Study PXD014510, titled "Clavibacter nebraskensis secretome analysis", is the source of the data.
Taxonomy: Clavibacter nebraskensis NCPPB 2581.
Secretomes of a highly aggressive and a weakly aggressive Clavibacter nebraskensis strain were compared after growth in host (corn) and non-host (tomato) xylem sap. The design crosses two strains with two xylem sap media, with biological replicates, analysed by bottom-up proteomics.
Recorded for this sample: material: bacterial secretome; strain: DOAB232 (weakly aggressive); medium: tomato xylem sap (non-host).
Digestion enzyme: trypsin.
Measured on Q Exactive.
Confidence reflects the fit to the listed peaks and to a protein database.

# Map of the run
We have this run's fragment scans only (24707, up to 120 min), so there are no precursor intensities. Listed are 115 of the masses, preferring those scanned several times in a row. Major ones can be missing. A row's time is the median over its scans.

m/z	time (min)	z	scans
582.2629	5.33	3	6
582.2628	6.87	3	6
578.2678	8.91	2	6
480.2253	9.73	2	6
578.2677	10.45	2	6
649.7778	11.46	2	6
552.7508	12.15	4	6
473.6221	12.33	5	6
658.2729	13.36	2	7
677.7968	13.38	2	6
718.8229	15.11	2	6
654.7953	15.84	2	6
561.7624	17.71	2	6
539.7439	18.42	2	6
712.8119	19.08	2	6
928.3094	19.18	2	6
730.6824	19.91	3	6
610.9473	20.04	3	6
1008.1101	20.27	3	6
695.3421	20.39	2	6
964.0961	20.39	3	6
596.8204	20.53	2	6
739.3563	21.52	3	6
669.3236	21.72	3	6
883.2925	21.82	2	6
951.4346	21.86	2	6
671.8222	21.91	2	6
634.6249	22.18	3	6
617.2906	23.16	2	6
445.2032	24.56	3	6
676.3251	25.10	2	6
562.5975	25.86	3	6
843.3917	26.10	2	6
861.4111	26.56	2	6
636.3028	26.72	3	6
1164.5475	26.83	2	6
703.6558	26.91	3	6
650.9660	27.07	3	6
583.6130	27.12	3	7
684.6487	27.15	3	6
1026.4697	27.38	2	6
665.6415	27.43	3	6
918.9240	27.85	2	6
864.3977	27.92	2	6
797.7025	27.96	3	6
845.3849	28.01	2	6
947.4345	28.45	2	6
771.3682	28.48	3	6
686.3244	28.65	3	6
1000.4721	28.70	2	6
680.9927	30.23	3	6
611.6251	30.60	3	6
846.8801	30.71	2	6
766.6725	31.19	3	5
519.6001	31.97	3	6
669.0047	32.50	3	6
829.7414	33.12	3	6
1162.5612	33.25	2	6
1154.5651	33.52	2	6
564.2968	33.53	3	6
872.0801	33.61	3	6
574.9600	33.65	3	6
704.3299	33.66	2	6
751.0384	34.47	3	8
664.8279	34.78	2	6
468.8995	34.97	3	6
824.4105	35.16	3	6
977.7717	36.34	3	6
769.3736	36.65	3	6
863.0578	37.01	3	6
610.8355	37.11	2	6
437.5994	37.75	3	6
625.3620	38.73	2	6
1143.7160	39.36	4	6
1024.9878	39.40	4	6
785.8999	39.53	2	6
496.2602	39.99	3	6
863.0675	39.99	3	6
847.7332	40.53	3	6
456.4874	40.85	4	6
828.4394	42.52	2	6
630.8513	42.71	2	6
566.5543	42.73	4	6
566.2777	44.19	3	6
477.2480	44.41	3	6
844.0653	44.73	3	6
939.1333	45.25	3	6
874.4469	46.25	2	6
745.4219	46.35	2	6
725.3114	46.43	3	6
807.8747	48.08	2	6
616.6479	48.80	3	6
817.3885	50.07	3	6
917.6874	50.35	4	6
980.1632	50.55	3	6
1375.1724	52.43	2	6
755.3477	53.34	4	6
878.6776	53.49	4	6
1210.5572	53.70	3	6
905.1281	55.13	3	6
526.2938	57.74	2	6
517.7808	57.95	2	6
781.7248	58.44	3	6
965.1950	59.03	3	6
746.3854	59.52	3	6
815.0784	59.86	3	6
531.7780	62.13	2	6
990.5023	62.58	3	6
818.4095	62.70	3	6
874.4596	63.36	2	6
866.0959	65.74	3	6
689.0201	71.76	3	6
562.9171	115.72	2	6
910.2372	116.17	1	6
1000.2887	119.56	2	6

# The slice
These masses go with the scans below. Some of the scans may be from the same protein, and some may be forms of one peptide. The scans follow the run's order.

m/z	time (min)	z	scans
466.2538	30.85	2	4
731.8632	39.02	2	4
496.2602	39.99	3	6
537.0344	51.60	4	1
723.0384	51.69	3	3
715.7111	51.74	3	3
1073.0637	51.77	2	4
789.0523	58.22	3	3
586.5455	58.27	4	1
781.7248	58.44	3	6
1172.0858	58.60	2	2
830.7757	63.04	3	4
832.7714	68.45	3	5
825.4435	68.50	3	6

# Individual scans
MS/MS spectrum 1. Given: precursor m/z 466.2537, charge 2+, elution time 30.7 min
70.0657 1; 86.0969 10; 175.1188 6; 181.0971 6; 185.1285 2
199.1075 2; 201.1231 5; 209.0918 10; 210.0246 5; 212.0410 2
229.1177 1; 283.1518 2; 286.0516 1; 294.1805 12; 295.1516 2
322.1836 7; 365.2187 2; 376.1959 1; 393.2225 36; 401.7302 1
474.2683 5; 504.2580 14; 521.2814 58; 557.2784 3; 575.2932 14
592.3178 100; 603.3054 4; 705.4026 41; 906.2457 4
ID: EPIAQAFR
Reliability: confident, 99%
Protein: Extracellular nuclease (CMN_00751, A0AAI9EJP9)
Annotated peaks:
592.3178: y(5)
521.2814: y(4)
705.4026: y(6)
393.2225: y(3)
504.2580: y(4)-NH3
575.2932: y(5)-NH3
209.0918: b(2)-H2O
86.0969: imm. L/I
322.1836: y(2)
175.1188: y(1)
185.1285: int. IA
199.1075: a(2)
70.0657: imm. P
401.7302: y(7)^2+
376.1959: y(3)-NH3

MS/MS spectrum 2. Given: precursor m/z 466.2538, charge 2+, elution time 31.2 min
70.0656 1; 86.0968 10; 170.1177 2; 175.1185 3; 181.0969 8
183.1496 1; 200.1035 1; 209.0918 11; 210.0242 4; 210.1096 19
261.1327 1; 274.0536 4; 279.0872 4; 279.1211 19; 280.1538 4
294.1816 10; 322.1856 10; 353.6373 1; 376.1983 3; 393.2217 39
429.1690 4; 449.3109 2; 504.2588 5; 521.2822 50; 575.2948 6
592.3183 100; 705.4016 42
The same precursor as scan 1. Recurring here: scan 1's y(1), y(2), y(3), y(4), y(5) and y(6).
ID: EPIAQAFR
Reliability: confident, 99%
Protein: Extracellular nuclease (CMN_00751, A0AAI9EJP9)
Annotated peaks:
592.3183: y(5)
521.2822: y(4)
705.4016: y(6)
393.2217: y(3)
209.0918: b(2)-H2O
322.1856: y(2)
86.0968: imm. L/I
575.2948: y(5)-NH3
504.2588: y(4)-NH3
175.1185: y(1)
376.1983: y(3)-NH3
70.0656: imm. P
200.1035: int. AQ

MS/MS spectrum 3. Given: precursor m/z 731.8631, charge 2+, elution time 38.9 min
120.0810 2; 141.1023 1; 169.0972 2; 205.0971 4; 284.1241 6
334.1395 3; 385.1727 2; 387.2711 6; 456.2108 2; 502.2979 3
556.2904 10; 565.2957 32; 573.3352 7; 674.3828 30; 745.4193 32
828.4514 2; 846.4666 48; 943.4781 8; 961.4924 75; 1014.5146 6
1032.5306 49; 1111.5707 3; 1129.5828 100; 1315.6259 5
ID: FGEPADTATADLVR
Reliability: confident, 99%
Protein: Extracellular nuclease (CMN_00751, A0AAI9EJP9)
Annotated peaks:
1129.5828: y(11)
961.4924: y(9)
1032.5306: y(10)
846.4666: y(8)
565.2957: y(11)^2+
745.4193: y(7)
674.3828: y(6)
556.2904: y(11)-H2O^2+
943.4781: y(9)-H2O
573.3352: y(5)
284.1241: int. GEP
387.2711: y(3)
1014.5146: y(10)-H2O
205.0971: b(2)
1111.5707: y(11)-H2O
502.2979: y(4)
334.1395: b(3)
828.4514: y(8)-H2O
456.2108: int. PADTA
169.0972: int. PA
385.1727: int. PADT
120.0810: imm. F
141.1023: int. PA-CO

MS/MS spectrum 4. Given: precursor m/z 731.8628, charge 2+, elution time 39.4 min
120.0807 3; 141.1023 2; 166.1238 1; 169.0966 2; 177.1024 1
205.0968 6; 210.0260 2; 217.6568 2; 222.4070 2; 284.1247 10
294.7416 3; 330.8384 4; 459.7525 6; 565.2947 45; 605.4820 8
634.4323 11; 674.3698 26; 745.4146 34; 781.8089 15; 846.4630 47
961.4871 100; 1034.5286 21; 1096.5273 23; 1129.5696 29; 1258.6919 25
Same precursor as scan 3. The peaks in common include that scan's b(2), y(6), y(7), y(8), y(9), y(11) and y(11)^2+.
ID: FGEPADTATADLVR
Reliability: probable, 90%
Protein: Extracellular nuclease (CMN_00751, A0AAI9EJP9)
Annotated peaks:
961.4871: y(9)
846.4630: y(8)
565.2947: y(11)^2+
745.4146: y(7)
1129.5696: y(11)
674.3698: y(6)
205.0968: b(2)
120.0807: imm. F
169.0966: int. PA
141.1023: int. PA-CO
177.1024: a(2)

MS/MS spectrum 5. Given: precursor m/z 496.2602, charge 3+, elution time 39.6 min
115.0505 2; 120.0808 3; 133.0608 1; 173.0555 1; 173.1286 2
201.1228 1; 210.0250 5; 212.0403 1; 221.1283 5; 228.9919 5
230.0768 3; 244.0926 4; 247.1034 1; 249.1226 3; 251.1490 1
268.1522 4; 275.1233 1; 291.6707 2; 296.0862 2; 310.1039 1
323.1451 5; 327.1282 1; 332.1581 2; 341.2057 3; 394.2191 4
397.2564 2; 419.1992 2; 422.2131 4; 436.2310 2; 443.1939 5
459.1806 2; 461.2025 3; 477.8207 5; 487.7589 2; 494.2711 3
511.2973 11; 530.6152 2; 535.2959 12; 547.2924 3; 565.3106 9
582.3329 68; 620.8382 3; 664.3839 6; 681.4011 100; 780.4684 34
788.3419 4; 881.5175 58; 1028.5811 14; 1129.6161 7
ID: GGDQTFTVVANHLK
Reliability: confident, 99%
Protein: Extracellular nuclease (CMN_00751, A0AAI9EJP9)
Annotated peaks:
681.4011: y(6)
582.3329: y(5)
881.5175: y(8)
780.4684: y(7)
1028.5811: y(9)
511.2973: y(4)
565.3106: y(10)^2+
1129.6161: y(10)
664.3839: y(6)-NH3
221.1283: int. TF-CO
323.1451: int. ANH
422.2131: int. VANH
788.3419: b(8)-H2O
244.0926: int. DQ
249.1226: int. TF
230.0768: b(3)
120.0808: imm. F
620.8382: y(11)-NH3^2+
341.2057: y(6)^2+
494.2711: y(4)-NH3
459.1806: b(5)
173.1286: int. TV-CO
397.2564: y(3)
436.2310: int. ANHL
115.0505: b(2)
291.6707: y(5)^2+
251.1490: int. HL
173.0555: int. GD
201.1228: int. TV

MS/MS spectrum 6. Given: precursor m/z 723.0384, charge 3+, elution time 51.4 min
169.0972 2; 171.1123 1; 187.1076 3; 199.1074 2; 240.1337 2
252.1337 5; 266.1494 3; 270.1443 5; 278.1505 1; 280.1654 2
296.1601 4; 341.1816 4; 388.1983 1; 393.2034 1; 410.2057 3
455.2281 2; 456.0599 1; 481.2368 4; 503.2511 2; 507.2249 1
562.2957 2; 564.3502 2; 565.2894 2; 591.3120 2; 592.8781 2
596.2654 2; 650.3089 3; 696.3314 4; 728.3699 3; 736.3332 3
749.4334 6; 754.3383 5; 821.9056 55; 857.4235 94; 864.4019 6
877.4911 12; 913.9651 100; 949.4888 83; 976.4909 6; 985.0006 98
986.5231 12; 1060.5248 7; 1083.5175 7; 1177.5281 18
ID: TPAALASTPTDEIQNAIIYR with a sodium ion in place of a proton (+21.982 Da); the site is not settled
Reliability: possible, 40%
Protein: Extracellular nuclease (CMN_00751, A0AAI9EJP9), if the peptide is right
Annotated peaks:
913.9651: y(16)^2+
985.0006: y(18)^2+
857.4235: y(15)^2+
949.4888: y(17)^2+
821.9056: y(14)^2+
1177.5281: b(12)
877.4911: y(7)
976.4909: y(18)-NH3^2+
749.4334: y(6)
270.1443: b(3)
252.1337: b(3)-H2O
341.1816: b(4)
169.0972: int. PA
199.1074: b(2)
564.3502: y(4)
240.1337: int. PAA
171.1123: a(2)

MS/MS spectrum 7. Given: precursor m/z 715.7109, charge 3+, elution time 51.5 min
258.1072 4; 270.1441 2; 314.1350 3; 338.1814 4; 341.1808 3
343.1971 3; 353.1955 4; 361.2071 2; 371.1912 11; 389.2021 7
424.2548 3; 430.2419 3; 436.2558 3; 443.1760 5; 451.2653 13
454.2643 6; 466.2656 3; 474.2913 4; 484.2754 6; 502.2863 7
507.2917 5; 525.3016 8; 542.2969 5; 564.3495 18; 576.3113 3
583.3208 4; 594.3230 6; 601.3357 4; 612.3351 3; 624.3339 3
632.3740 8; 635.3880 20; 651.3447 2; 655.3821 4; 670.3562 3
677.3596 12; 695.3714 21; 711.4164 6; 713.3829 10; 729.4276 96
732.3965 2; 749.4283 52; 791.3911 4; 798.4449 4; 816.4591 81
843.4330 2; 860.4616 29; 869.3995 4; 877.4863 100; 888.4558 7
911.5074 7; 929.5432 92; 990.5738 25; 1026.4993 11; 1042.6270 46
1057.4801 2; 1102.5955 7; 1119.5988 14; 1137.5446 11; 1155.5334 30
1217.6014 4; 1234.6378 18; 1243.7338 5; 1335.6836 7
ID: TPAALASTPTDEIQNAIIYR
Reliability: confident, 99%
Protein: Extracellular nuclease (CMN_00751, A0AAI9EJP9)
Annotated peaks:
877.4863: y(7)
749.4283: y(6)
860.4616: y(7)-NH3
990.5738: y(8)
695.3714: b(8)-H2O
635.3880: y(5)
1234.6378: y(10)
564.3495: y(4)
451.2653: y(3)
371.1912: int. EIQ
1026.4993: b(11)
1137.5446: b(12)-H2O
713.3829: b(8)
525.3016: b(6)
1102.5955: y(9)-NH3
1335.6836: y(11)
454.2643: b(5)
594.3230: b(7)-H2O
507.2917: b(6)-H2O
443.1760: int. PTDE
338.1814: y(2)
1217.6014: y(10)-NH3
612.3351: b(7)
341.1808: b(4)
314.1350: int. PTD
343.1971: int. ALAS
424.2548: int. PAALA
436.2558: b(5)-H2O
732.3965: y(6)-NH3
270.1441: b(3)

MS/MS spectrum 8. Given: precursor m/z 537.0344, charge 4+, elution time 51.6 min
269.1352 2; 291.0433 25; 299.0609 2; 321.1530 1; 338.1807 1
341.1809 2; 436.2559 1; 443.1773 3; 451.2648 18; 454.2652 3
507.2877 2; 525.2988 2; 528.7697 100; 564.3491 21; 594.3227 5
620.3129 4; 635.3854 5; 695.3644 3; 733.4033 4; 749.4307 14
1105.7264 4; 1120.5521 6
Same neutral mass as scan 7, at another charge and at about the same time. Shared peaks include scan 7's b(4), b(5), b(6), y(2), y(3), y(4), y(5) and y(6).
ID: TPAALASTPTDEIQNAIIYR
Reliability: probable, 90%
Protein: Extracellular nuclease (CMN_00751, A0AAI9EJP9)
Annotated peaks:
564.3491: y(4)
451.2648: y(3)
749.4307: y(6)
635.3854: y(5)
594.3227: b(7)-H2O
443.1773: int. PTDE
695.3644: b(8)-H2O
454.2652: b(5)
341.1809: b(4)
507.2877: b(6)-H2O
525.2988: b(6)
338.1807: y(2)
436.2559: b(5)-H2O
321.1530: y(2)-NH3

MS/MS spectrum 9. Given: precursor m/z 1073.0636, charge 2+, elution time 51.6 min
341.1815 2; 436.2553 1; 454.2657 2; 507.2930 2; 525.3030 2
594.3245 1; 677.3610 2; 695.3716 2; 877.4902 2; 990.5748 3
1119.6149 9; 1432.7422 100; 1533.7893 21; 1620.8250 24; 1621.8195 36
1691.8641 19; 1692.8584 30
Same neutral mass as scan 7, at another charge and at about the same time. The peaks in common include scan 7's b(4), b(5), b(6), y(7) and y(8).
ID: TPAALASTPTDEIQNAIIYR
Reliability: probable, 90%
Protein: Extracellular nuclease (CMN_00751, A0AAI9EJP9)
Annotated peaks:
1432.7422: y(12)
1621.8195: y(14) iso1
1692.8584: y(15) iso1
1620.8250: y(14)
1533.7893: y(13)
1691.8641: y(15)
1119.6149: y(9)
990.5748: y(8)
877.4902: y(7)
507.2930: b(6)-H2O
341.1815: b(4)
525.3030: b(6)
454.2657: b(5)
695.3716: b(8)-H2O
436.2553: b(5)-H2O
594.3245: b(7)-H2O

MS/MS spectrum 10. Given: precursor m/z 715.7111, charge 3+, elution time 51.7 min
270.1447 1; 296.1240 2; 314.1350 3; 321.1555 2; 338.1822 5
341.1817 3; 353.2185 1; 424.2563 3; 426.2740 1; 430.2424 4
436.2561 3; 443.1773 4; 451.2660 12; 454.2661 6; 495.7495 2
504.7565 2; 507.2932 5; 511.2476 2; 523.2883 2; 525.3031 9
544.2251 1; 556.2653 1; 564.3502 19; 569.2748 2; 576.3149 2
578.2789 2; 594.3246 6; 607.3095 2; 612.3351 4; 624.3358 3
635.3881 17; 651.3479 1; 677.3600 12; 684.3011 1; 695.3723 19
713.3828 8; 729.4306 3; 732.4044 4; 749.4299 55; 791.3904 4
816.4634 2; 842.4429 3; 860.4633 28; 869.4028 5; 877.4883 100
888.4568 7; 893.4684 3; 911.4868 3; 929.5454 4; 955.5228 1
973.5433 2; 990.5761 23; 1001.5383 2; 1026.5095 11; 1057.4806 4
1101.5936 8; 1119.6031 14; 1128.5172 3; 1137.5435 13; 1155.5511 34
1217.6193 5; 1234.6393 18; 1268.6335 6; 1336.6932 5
The same precursor as scan 7 and at about the same time. The peaks in common include that scan's y(2), y(3), y(4), y(5), y(6), y(7), y(8) and y(10).
ID: TPAALASTPTDEIQNAIIYR
Reliability: confident, 99%
Protein: Extracellular nuclease (CMN_00751, A0AAI9EJP9)
Annotated peaks:
877.4883: y(7)
749.4299: y(6)
1155.5511: b(12)
860.4633: y(7)-NH3
990.5761: y(8)
695.3723: b(8)-H2O
564.3502: y(4)
1234.6393: y(10)
635.3881: y(5)
1137.5435: b(12)-H2O
451.2660: y(3)
1026.5095: b(11)
525.3031: b(6)
713.3828: b(8)
594.3246: b(7)-H2O
1268.6335: b(13)
454.2661: b(5)
1217.6193: y(10)-NH3
507.2932: b(6)-H2O
338.1822: y(2)
443.1773: int. PTDE
732.4044: y(6)-NH3
612.3351: b(7)
911.4868: b(10)
341.1817: b(4)
893.4684: b(10)-H2O
314.1350: int. PTD
424.2563: int. PAALA
436.2561: b(5)-H2O
973.5433: y(8)-NH3
296.1240: int. PTD-H2O
321.1555: y(2)-NH3
353.2185: int. PAAL
270.1447: b(3)
556.2653: int. PTDEI
426.2740: a(5)

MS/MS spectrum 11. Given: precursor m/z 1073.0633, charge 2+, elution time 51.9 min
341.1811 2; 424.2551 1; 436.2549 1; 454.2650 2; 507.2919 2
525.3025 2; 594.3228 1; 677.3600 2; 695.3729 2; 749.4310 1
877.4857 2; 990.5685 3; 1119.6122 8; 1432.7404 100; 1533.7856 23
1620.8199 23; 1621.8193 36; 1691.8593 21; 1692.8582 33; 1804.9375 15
Same neutral mass as scan 10, in a different charge state and at about the same time. Recurring here: scan 10's b(4), b(5), b(6), y(6), y(7) and y(8).
ID: TPAALASTPTDEIQNAIIYR
Reliability: probable, 90%
Protein: Extracellular nuclease (CMN_00751, A0AAI9EJP9)
Annotated peaks:
1432.7404: y(12)
1621.8193: y(14) iso1
1692.8582: y(15) iso1
1620.8199: y(14)
1533.7856: y(13)
1691.8593: y(15)
1804.9375: y(16)
1119.6122: y(9)
990.5685: y(8)
507.2919: b(6)-H2O
877.4857: y(7)
341.1811: b(4)
454.2650: b(5)
525.3025: b(6)
695.3729: b(8)-H2O
594.3228: b(7)-H2O
436.2549: b(5)-H2O
749.4310: y(6)
424.2551: int. PAALA

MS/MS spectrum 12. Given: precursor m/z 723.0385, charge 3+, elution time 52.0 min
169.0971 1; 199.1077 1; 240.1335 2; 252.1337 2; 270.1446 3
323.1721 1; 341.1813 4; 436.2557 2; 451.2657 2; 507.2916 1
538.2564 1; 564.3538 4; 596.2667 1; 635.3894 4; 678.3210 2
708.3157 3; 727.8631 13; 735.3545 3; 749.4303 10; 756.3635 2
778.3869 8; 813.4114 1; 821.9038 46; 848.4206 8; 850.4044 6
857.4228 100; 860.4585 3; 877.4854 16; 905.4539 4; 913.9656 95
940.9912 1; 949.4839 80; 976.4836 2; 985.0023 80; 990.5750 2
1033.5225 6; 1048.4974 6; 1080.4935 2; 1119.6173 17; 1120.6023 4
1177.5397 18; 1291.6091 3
Compared with scan 9, the neutral mass is about 21.98 Da heavier. The peaks in common include that scan's b(4), y(7), y(8) and y(9).
ID: TPAALASTPTDEIQNAIIYR plus a sodium ion in place of a proton (+21.982 Da), site not determined
Reliability: probable, 90%
Protein: Extracellular nuclease (CMN_00751, A0AAI9EJP9)
Annotated peaks:
857.4228: y(15)^2+
913.9656: y(16)^2+
985.0023: y(18)^2+
949.4839: y(17)^2+
821.9038: y(14)^2+
1177.5397: b(12)
1119.6173: y(9)
877.4854: y(7)
727.8631: y(12)^2+
749.4303: y(6)
778.3869: y(13)^2+
848.4206: y(15)-H2O^2+
1048.4974: b(11)
1033.5225: y(19)^2+
905.4539: y(16)-NH3^2+
564.3538: y(4)
635.3894: y(5)
341.1813: b(4)
860.4585: y(7)-NH3
270.1446: b(3)
451.2657: y(3)
976.4836: y(18)-NH3^2+
252.1337: b(3)-H2O
990.5750: y(8)
240.1335: int. PAA
436.2557: b(5)-H2O
507.2916: b(6)-H2O
199.1077: b(2)
323.1721: b(4)-H2O
169.0971: int. PA

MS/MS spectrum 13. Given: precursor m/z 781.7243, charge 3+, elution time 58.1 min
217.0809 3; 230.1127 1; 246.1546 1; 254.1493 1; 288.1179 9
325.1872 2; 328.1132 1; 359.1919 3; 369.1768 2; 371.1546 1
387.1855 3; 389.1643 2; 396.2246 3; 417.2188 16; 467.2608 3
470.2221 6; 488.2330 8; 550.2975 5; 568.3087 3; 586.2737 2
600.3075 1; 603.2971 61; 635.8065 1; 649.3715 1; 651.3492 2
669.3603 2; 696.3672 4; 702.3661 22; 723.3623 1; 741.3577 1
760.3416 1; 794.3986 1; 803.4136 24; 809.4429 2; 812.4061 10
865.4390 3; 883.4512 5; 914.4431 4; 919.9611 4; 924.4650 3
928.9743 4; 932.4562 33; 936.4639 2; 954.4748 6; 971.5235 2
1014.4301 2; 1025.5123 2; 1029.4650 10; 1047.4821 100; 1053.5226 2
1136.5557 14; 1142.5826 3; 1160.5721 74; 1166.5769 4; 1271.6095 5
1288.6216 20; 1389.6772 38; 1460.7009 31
ID: TDAVTPVGAAATQIDETVWGNAR
Reliability: confident, 99%
Protein: Extracellular nuclease (CMN_00751, A0AAI9EJP9)
Annotated peaks:
1047.4821: y(9)
1160.5721: y(10)
603.2971: y(5)
1389.6772: y(12)
932.4562: y(8)
1460.7009: y(13)
803.4136: y(7)
702.3661: y(6)
1288.6216: y(11)
417.2188: y(4)
1029.4650: y(9)-H2O
812.4061: b(9)
288.1179: b(3)
488.2330: b(5)
470.2221: b(5)-H2O
883.4512: b(10)
914.4431: y(8)-H2O
387.1855: b(4)
865.4390: b(10)-H2O
467.2608: int. PVGAAA
217.0809: b(2)
396.2246: int. PVGAA
359.1919: a(4)
586.2737: y(5)-NH3
325.1872: int. PVGA
369.1768: b(4)-H2O
794.3986: b(9)-H2O
635.8065: y(11)-H2O^2+
254.1493: int. PVG
723.3623: b(8)-H2O
246.1546: y(2)
230.1127: int. TQ

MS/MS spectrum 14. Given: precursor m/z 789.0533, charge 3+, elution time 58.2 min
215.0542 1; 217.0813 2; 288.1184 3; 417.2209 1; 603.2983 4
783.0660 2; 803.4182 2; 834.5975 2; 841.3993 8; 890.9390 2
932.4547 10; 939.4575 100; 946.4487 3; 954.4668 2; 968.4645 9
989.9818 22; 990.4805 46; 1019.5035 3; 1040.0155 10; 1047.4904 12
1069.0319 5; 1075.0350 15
ID: TDAVTPVGAAATQIDETVWGNAR and a sodium ion in place of a proton (+21.982 Da), position not fixed by the fragments
Reliability: possible, 40%
Protein: Extracellular nuclease (CMN_00751, A0AAI9EJP9), if the peptide is right
Annotated peaks:
939.4575: y(18)^2+
990.4805: y(19)^2+ iso1
989.9818: y(19)^2+
1075.0350: y(21)^2+
932.4547: y(8)
841.3993: y(16)^2+
603.2983: y(5)
288.1184: b(3)
803.4182: y(7)
890.9390: y(17)^2+
217.0813: b(2)
417.2209: y(4)

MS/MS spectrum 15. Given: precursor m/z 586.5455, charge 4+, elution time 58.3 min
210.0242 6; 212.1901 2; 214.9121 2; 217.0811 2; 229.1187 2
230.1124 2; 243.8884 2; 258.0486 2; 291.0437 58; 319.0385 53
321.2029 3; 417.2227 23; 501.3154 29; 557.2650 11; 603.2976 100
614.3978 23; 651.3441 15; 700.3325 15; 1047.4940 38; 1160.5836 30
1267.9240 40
Same neutral mass as scan 13, at another charge and at about the same time. The peaks in common include scan 13's b(2), y(4), y(5), y(9) and y(10).
ID: TDAVTPVGAAATQIDETVWGNAR
Reliability: possible, 60%
Protein: Extracellular nuclease (CMN_00751, A0AAI9EJP9), if the peptide is right
Annotated peaks:
603.2976: y(5)
1047.4940: y(9)
1160.5836: y(10)
417.2227: y(4)
217.0811: b(2)
229.1187: int. ID

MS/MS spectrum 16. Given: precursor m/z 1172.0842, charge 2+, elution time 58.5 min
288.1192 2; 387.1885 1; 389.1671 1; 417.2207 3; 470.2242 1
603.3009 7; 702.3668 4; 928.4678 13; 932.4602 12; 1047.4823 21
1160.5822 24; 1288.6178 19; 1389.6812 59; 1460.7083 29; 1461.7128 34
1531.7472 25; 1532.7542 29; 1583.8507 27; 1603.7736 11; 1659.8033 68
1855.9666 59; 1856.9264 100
Same neutral mass as scan 13, in a different charge state and at about the same time. Shared peaks include that scan's y(5), y(6), y(8), y(9), y(10), y(11), y(12) and y(13).
ID: TDAVTPVGAAATQIDETVWGNAR
Reliability: confident, 99%
Protein: Extracellular nuclease (CMN_00751, A0AAI9EJP9)
Annotated peaks:
1659.8033: y(16)
1389.6812: y(12)
1461.7128: y(13) iso1
1460.7083: y(13)
1532.7542: y(14) iso1
1531.7472: y(14)
1160.5822: y(10)
1047.4823: y(9)
1288.6178: y(11)
928.4678: y(18)^2+
932.4602: y(8)
603.3009: y(5)
702.3668: y(6)
417.2207: y(4)
288.1192: b(3)
470.2242: b(5)-H2O
387.1885: b(4)

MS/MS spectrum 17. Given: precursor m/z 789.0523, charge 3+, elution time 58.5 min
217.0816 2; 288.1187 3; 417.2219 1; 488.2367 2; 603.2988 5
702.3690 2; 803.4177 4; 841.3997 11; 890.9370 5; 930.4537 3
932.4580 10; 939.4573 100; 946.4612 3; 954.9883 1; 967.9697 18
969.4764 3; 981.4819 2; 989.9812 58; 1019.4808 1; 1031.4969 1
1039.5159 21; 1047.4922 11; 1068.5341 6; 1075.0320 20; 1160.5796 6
ID: unidentified

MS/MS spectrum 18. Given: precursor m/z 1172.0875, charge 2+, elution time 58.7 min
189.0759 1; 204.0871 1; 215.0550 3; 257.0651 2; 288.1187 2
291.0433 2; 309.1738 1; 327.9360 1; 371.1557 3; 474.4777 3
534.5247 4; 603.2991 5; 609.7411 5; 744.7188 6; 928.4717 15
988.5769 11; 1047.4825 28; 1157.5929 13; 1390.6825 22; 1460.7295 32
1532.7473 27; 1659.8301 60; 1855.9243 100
The same precursor as scan 16 and at about the same time. Recurring here: scan 16's b(3), y(5), y(9) and y(18)^2+.
ID: TDAVTPVGAAATQIDETVWGNAR
Reliability: probable, 90%
Protein: Extracellular nuclease (CMN_00751, A0AAI9EJP9)
Annotated peaks:
1855.9243: y(18)
1047.4825: y(9)
928.4717: y(18)^2+
603.2991: y(5)
288.1187: b(3)

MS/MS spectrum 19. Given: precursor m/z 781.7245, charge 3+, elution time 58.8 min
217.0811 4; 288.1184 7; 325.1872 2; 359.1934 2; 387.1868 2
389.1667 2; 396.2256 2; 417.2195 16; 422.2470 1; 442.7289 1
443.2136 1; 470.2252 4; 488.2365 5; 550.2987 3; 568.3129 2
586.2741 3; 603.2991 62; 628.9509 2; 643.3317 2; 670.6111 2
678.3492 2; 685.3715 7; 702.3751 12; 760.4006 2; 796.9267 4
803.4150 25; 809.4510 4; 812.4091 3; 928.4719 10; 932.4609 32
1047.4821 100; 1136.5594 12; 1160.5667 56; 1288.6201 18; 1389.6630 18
Same precursor as scan 13. Recurring here: scan 13's y(5), y(6), y(7), y(8), y(9), y(10), y(11) and y(12).
ID: TDAVTPVGAAATQIDETVWGNAR
Reliability: confident, 99%
Protein: Extracellular nuclease (CMN_00751, A0AAI9EJP9)
Annotated peaks:
1047.4821: y(9)
603.2991: y(5)
1160.5667: y(10)
932.4609: y(8)
803.4150: y(7)
1389.6630: y(12)
1288.6201: y(11)
417.2195: y(4)
702.3751: y(6)
928.4719: y(18)^2+
288.1184: b(3)
488.2365: b(5)
470.2252: b(5)-H2O
217.0811: b(2)
812.4091: b(9)
586.2741: y(5)-NH3
359.1934: a(4)
387.1868: b(4)
325.1872: int. PVGA
396.2256: int. PVGAA

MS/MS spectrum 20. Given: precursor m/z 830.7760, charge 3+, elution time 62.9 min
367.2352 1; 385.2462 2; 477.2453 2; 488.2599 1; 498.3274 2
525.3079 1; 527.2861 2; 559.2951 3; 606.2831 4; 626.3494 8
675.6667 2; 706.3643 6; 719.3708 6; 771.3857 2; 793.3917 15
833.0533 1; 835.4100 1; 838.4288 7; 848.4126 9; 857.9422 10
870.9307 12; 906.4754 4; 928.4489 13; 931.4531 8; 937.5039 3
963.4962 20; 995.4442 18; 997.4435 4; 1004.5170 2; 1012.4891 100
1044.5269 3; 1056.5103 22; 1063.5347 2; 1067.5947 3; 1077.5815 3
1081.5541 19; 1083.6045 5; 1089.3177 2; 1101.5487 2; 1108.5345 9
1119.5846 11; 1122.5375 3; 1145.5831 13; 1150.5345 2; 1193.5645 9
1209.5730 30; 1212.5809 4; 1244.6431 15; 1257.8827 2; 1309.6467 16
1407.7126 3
ID: IVTAITGLDAQVVTLM[Oxidation]EIENSTR
Reliability: probable, 90%
Protein: Extracellular nuclease (CMN_00751, A0AAI9EJP9)
Annotated peaks:
1209.5730: y(10)
995.4442: y(8)
1244.6431: y(11)-CH4SO
1145.5831: y(10)-CH4SO
1108.5345: y(9)
848.4126: y(7)
931.4531: y(8)-CH4SO
719.3708: y(6)
1083.6045: b(11)
606.2831: y(5)
1407.7126: y(12)
1044.5269: y(19)-H2O^2+
385.2462: b(4)
477.2453: y(4)
498.3274: b(5)
367.2352: b(4)-H2O

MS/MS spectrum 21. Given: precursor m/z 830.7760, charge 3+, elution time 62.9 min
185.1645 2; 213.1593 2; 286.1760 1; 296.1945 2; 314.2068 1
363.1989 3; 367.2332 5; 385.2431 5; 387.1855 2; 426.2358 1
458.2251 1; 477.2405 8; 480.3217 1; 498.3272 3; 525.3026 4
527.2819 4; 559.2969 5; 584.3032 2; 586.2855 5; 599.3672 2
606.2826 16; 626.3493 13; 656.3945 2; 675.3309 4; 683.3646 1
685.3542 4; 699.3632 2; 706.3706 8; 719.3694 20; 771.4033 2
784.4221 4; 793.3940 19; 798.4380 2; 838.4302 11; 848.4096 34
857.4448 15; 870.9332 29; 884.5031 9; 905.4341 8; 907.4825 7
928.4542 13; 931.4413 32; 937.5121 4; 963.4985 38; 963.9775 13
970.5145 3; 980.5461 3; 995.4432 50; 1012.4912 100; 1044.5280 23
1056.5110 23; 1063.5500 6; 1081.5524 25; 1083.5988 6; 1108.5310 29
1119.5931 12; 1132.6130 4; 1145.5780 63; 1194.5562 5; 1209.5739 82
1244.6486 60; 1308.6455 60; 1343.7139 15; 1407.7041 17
Same precursor as scan 20 and at about the same time. Recurring here: that scan's y(4), y(5), y(6), y(7), y(8), y(9), y(10) and y(12).
ID: IVTAITGLDAQVVTLM[Oxidation]EIENSTR
Reliability: confident, 99%
Protein: Extracellular nuclease (CMN_00751, A0AAI9EJP9)
Annotated peaks:
1209.5739: y(10)
1145.5780: y(10)-CH4SO
1308.6455: y(11)
1244.6486: y(11)-CH4SO
995.4432: y(8)
848.4096: y(7)
931.4413: y(8)-CH4SO
1108.5310: y(9)
1044.5280: y(19)-H2O^2+
719.3694: y(6)
1407.7041: y(12)
606.2826: y(5)
1343.7139: y(12)-CH4SO
884.5031: b(9)
477.2405: y(4)
1083.5988: b(11)
367.2332: b(4)-H2O
385.2431: b(4)
498.3272: b(5)
363.1989: y(3)
185.1645: a(2)
213.1593: b(2)
296.1945: b(3)-H2O
656.3945: b(7)
387.1855: int. TGLD
286.1760: int. TAI
480.3217: b(5)-H2O
314.2068: b(3)

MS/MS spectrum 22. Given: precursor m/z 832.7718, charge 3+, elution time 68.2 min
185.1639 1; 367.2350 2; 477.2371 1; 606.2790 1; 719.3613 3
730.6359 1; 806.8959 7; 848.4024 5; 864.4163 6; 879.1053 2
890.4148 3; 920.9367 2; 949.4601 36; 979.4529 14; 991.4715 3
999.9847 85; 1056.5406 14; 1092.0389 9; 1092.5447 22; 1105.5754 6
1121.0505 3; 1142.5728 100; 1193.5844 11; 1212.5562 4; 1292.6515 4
Compared with scan 20, the neutral mass is about 5.99 Da heavier. The peaks in common include scan 20's y(4), y(5), y(6) and y(7).
ID: IVTAITGLDAQVVTLMEIENSTR with a sodium ion in place of a proton (+21.982 Da); the site is not settled
Reliability: probable, 90%
Protein: Extracellular nuclease (CMN_00751, A0AAI9EJP9)
Annotated peaks:
1142.5728: y(21)^2+
999.9847: y(18)^2+
949.4601: y(17)^2+
1092.5447: y(9)
1056.5406: y(19)^2+
979.4529: y(8)
1193.5844: y(10)
1092.0389: y(20)^2+
1105.5754: b(11)
864.4163: y(15)^2+
848.4024: y(7)
1292.6515: y(11)
719.3613: y(6)
991.4715: y(18)-NH3^2+
920.9367: y(16)^2+
367.2350: b(4)-H2O
606.2790: y(5)
185.1639: a(2)
477.2371: y(4)

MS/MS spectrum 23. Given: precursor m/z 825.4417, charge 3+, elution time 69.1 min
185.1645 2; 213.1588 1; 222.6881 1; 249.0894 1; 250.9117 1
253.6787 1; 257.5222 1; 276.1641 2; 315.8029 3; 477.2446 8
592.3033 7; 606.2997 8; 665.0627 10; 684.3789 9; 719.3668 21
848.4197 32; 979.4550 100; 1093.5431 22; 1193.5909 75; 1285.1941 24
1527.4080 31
Against scan 20, this peptide measures about 16.00 Da lighter. Shared peaks include that scan's y(4), y(6) and y(7). Moved by the same mass: that scan's y(8) to 979.4550, y(10) to 1193.5909.
ID: IVTAITGLDAQVVTLMEIENSTR
Reliability: probable, 90%
Protein: Extracellular nuclease (CMN_00751, A0AAI9EJP9)
Annotated peaks:
979.4550: y(8)
1193.5909: y(10)
848.4197: y(7)
719.3668: y(6)
477.2446: y(4)
185.1645: a(2)
276.1641: y(2)
213.1588: b(2)

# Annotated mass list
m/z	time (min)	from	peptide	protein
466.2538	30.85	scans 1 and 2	EPIAQAFR	Extracellular nuclease (A0AAI9EJP9)
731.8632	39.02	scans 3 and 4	FGEPADTATADLVR	Extracellular nuclease (A0AAI9EJP9)
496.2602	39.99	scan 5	GGDQTFTVVANHLK	Extracellular nuclease (A0AAI9EJP9)
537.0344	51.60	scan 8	TPAALASTPTDEIQNAIIYR	Extracellular nuclease (A0AAI9EJP9)
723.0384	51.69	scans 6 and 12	TPAALASTPTDEIQNAIIYR and a sodium ion in place of a proton (+21.982 Da), position not fixed by the fragments	Extracellular nuclease (A0AAI9EJP9)
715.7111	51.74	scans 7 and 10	TPAALASTPTDEIQNAIIYR	Extracellular nuclease (A0AAI9EJP9)
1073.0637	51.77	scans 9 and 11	TPAALASTPTDEIQNAIIYR	Extracellular nuclease (A0AAI9EJP9)
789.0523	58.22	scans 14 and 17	TDAVTPVGAAATQIDETVWGNAR, carrying a sodium ion in place of a proton (+21.982 Da) at an undetermined site (only a guess)	Extracellular nuclease (A0AAI9EJP9), if the peptide is right
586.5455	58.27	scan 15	TDAVTPVGAAATQIDETVWGNAR (uncertain)	Extracellular nuclease (A0AAI9EJP9), if the peptide is right
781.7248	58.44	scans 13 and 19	TDAVTPVGAAATQIDETVWGNAR	Extracellular nuclease (A0AAI9EJP9)
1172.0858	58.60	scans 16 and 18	TDAVTPVGAAATQIDETVWGNAR	Extracellular nuclease (A0AAI9EJP9)
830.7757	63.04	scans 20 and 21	IVTAITGLDAQVVTLM[Oxidation]EIENSTR	Extracellular nuclease (A0AAI9EJP9)
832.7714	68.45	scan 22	IVTAITGLDAQVVTLMEIENSTR plus a sodium ion in place of a proton (+21.982 Da), site not determined	Extracellular nuclease (A0AAI9EJP9)
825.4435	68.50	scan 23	IVTAITGLDAQVVTLMEIENSTR	Extracellular nuclease (A0AAI9EJP9)

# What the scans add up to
- Scans 1, 2, 3, 4, 5, 7, 8, 9, 10, 11, 12, 13, 16, 18, 19, 20, 21, 22 and 23: 6 peptides of Extracellular nuclease (CMN_00751, A0AAI9EJP9). These scans cover residues 355-391 and 407-471 of its 715 residues. Scans 6, 14 and 15 may belong here too.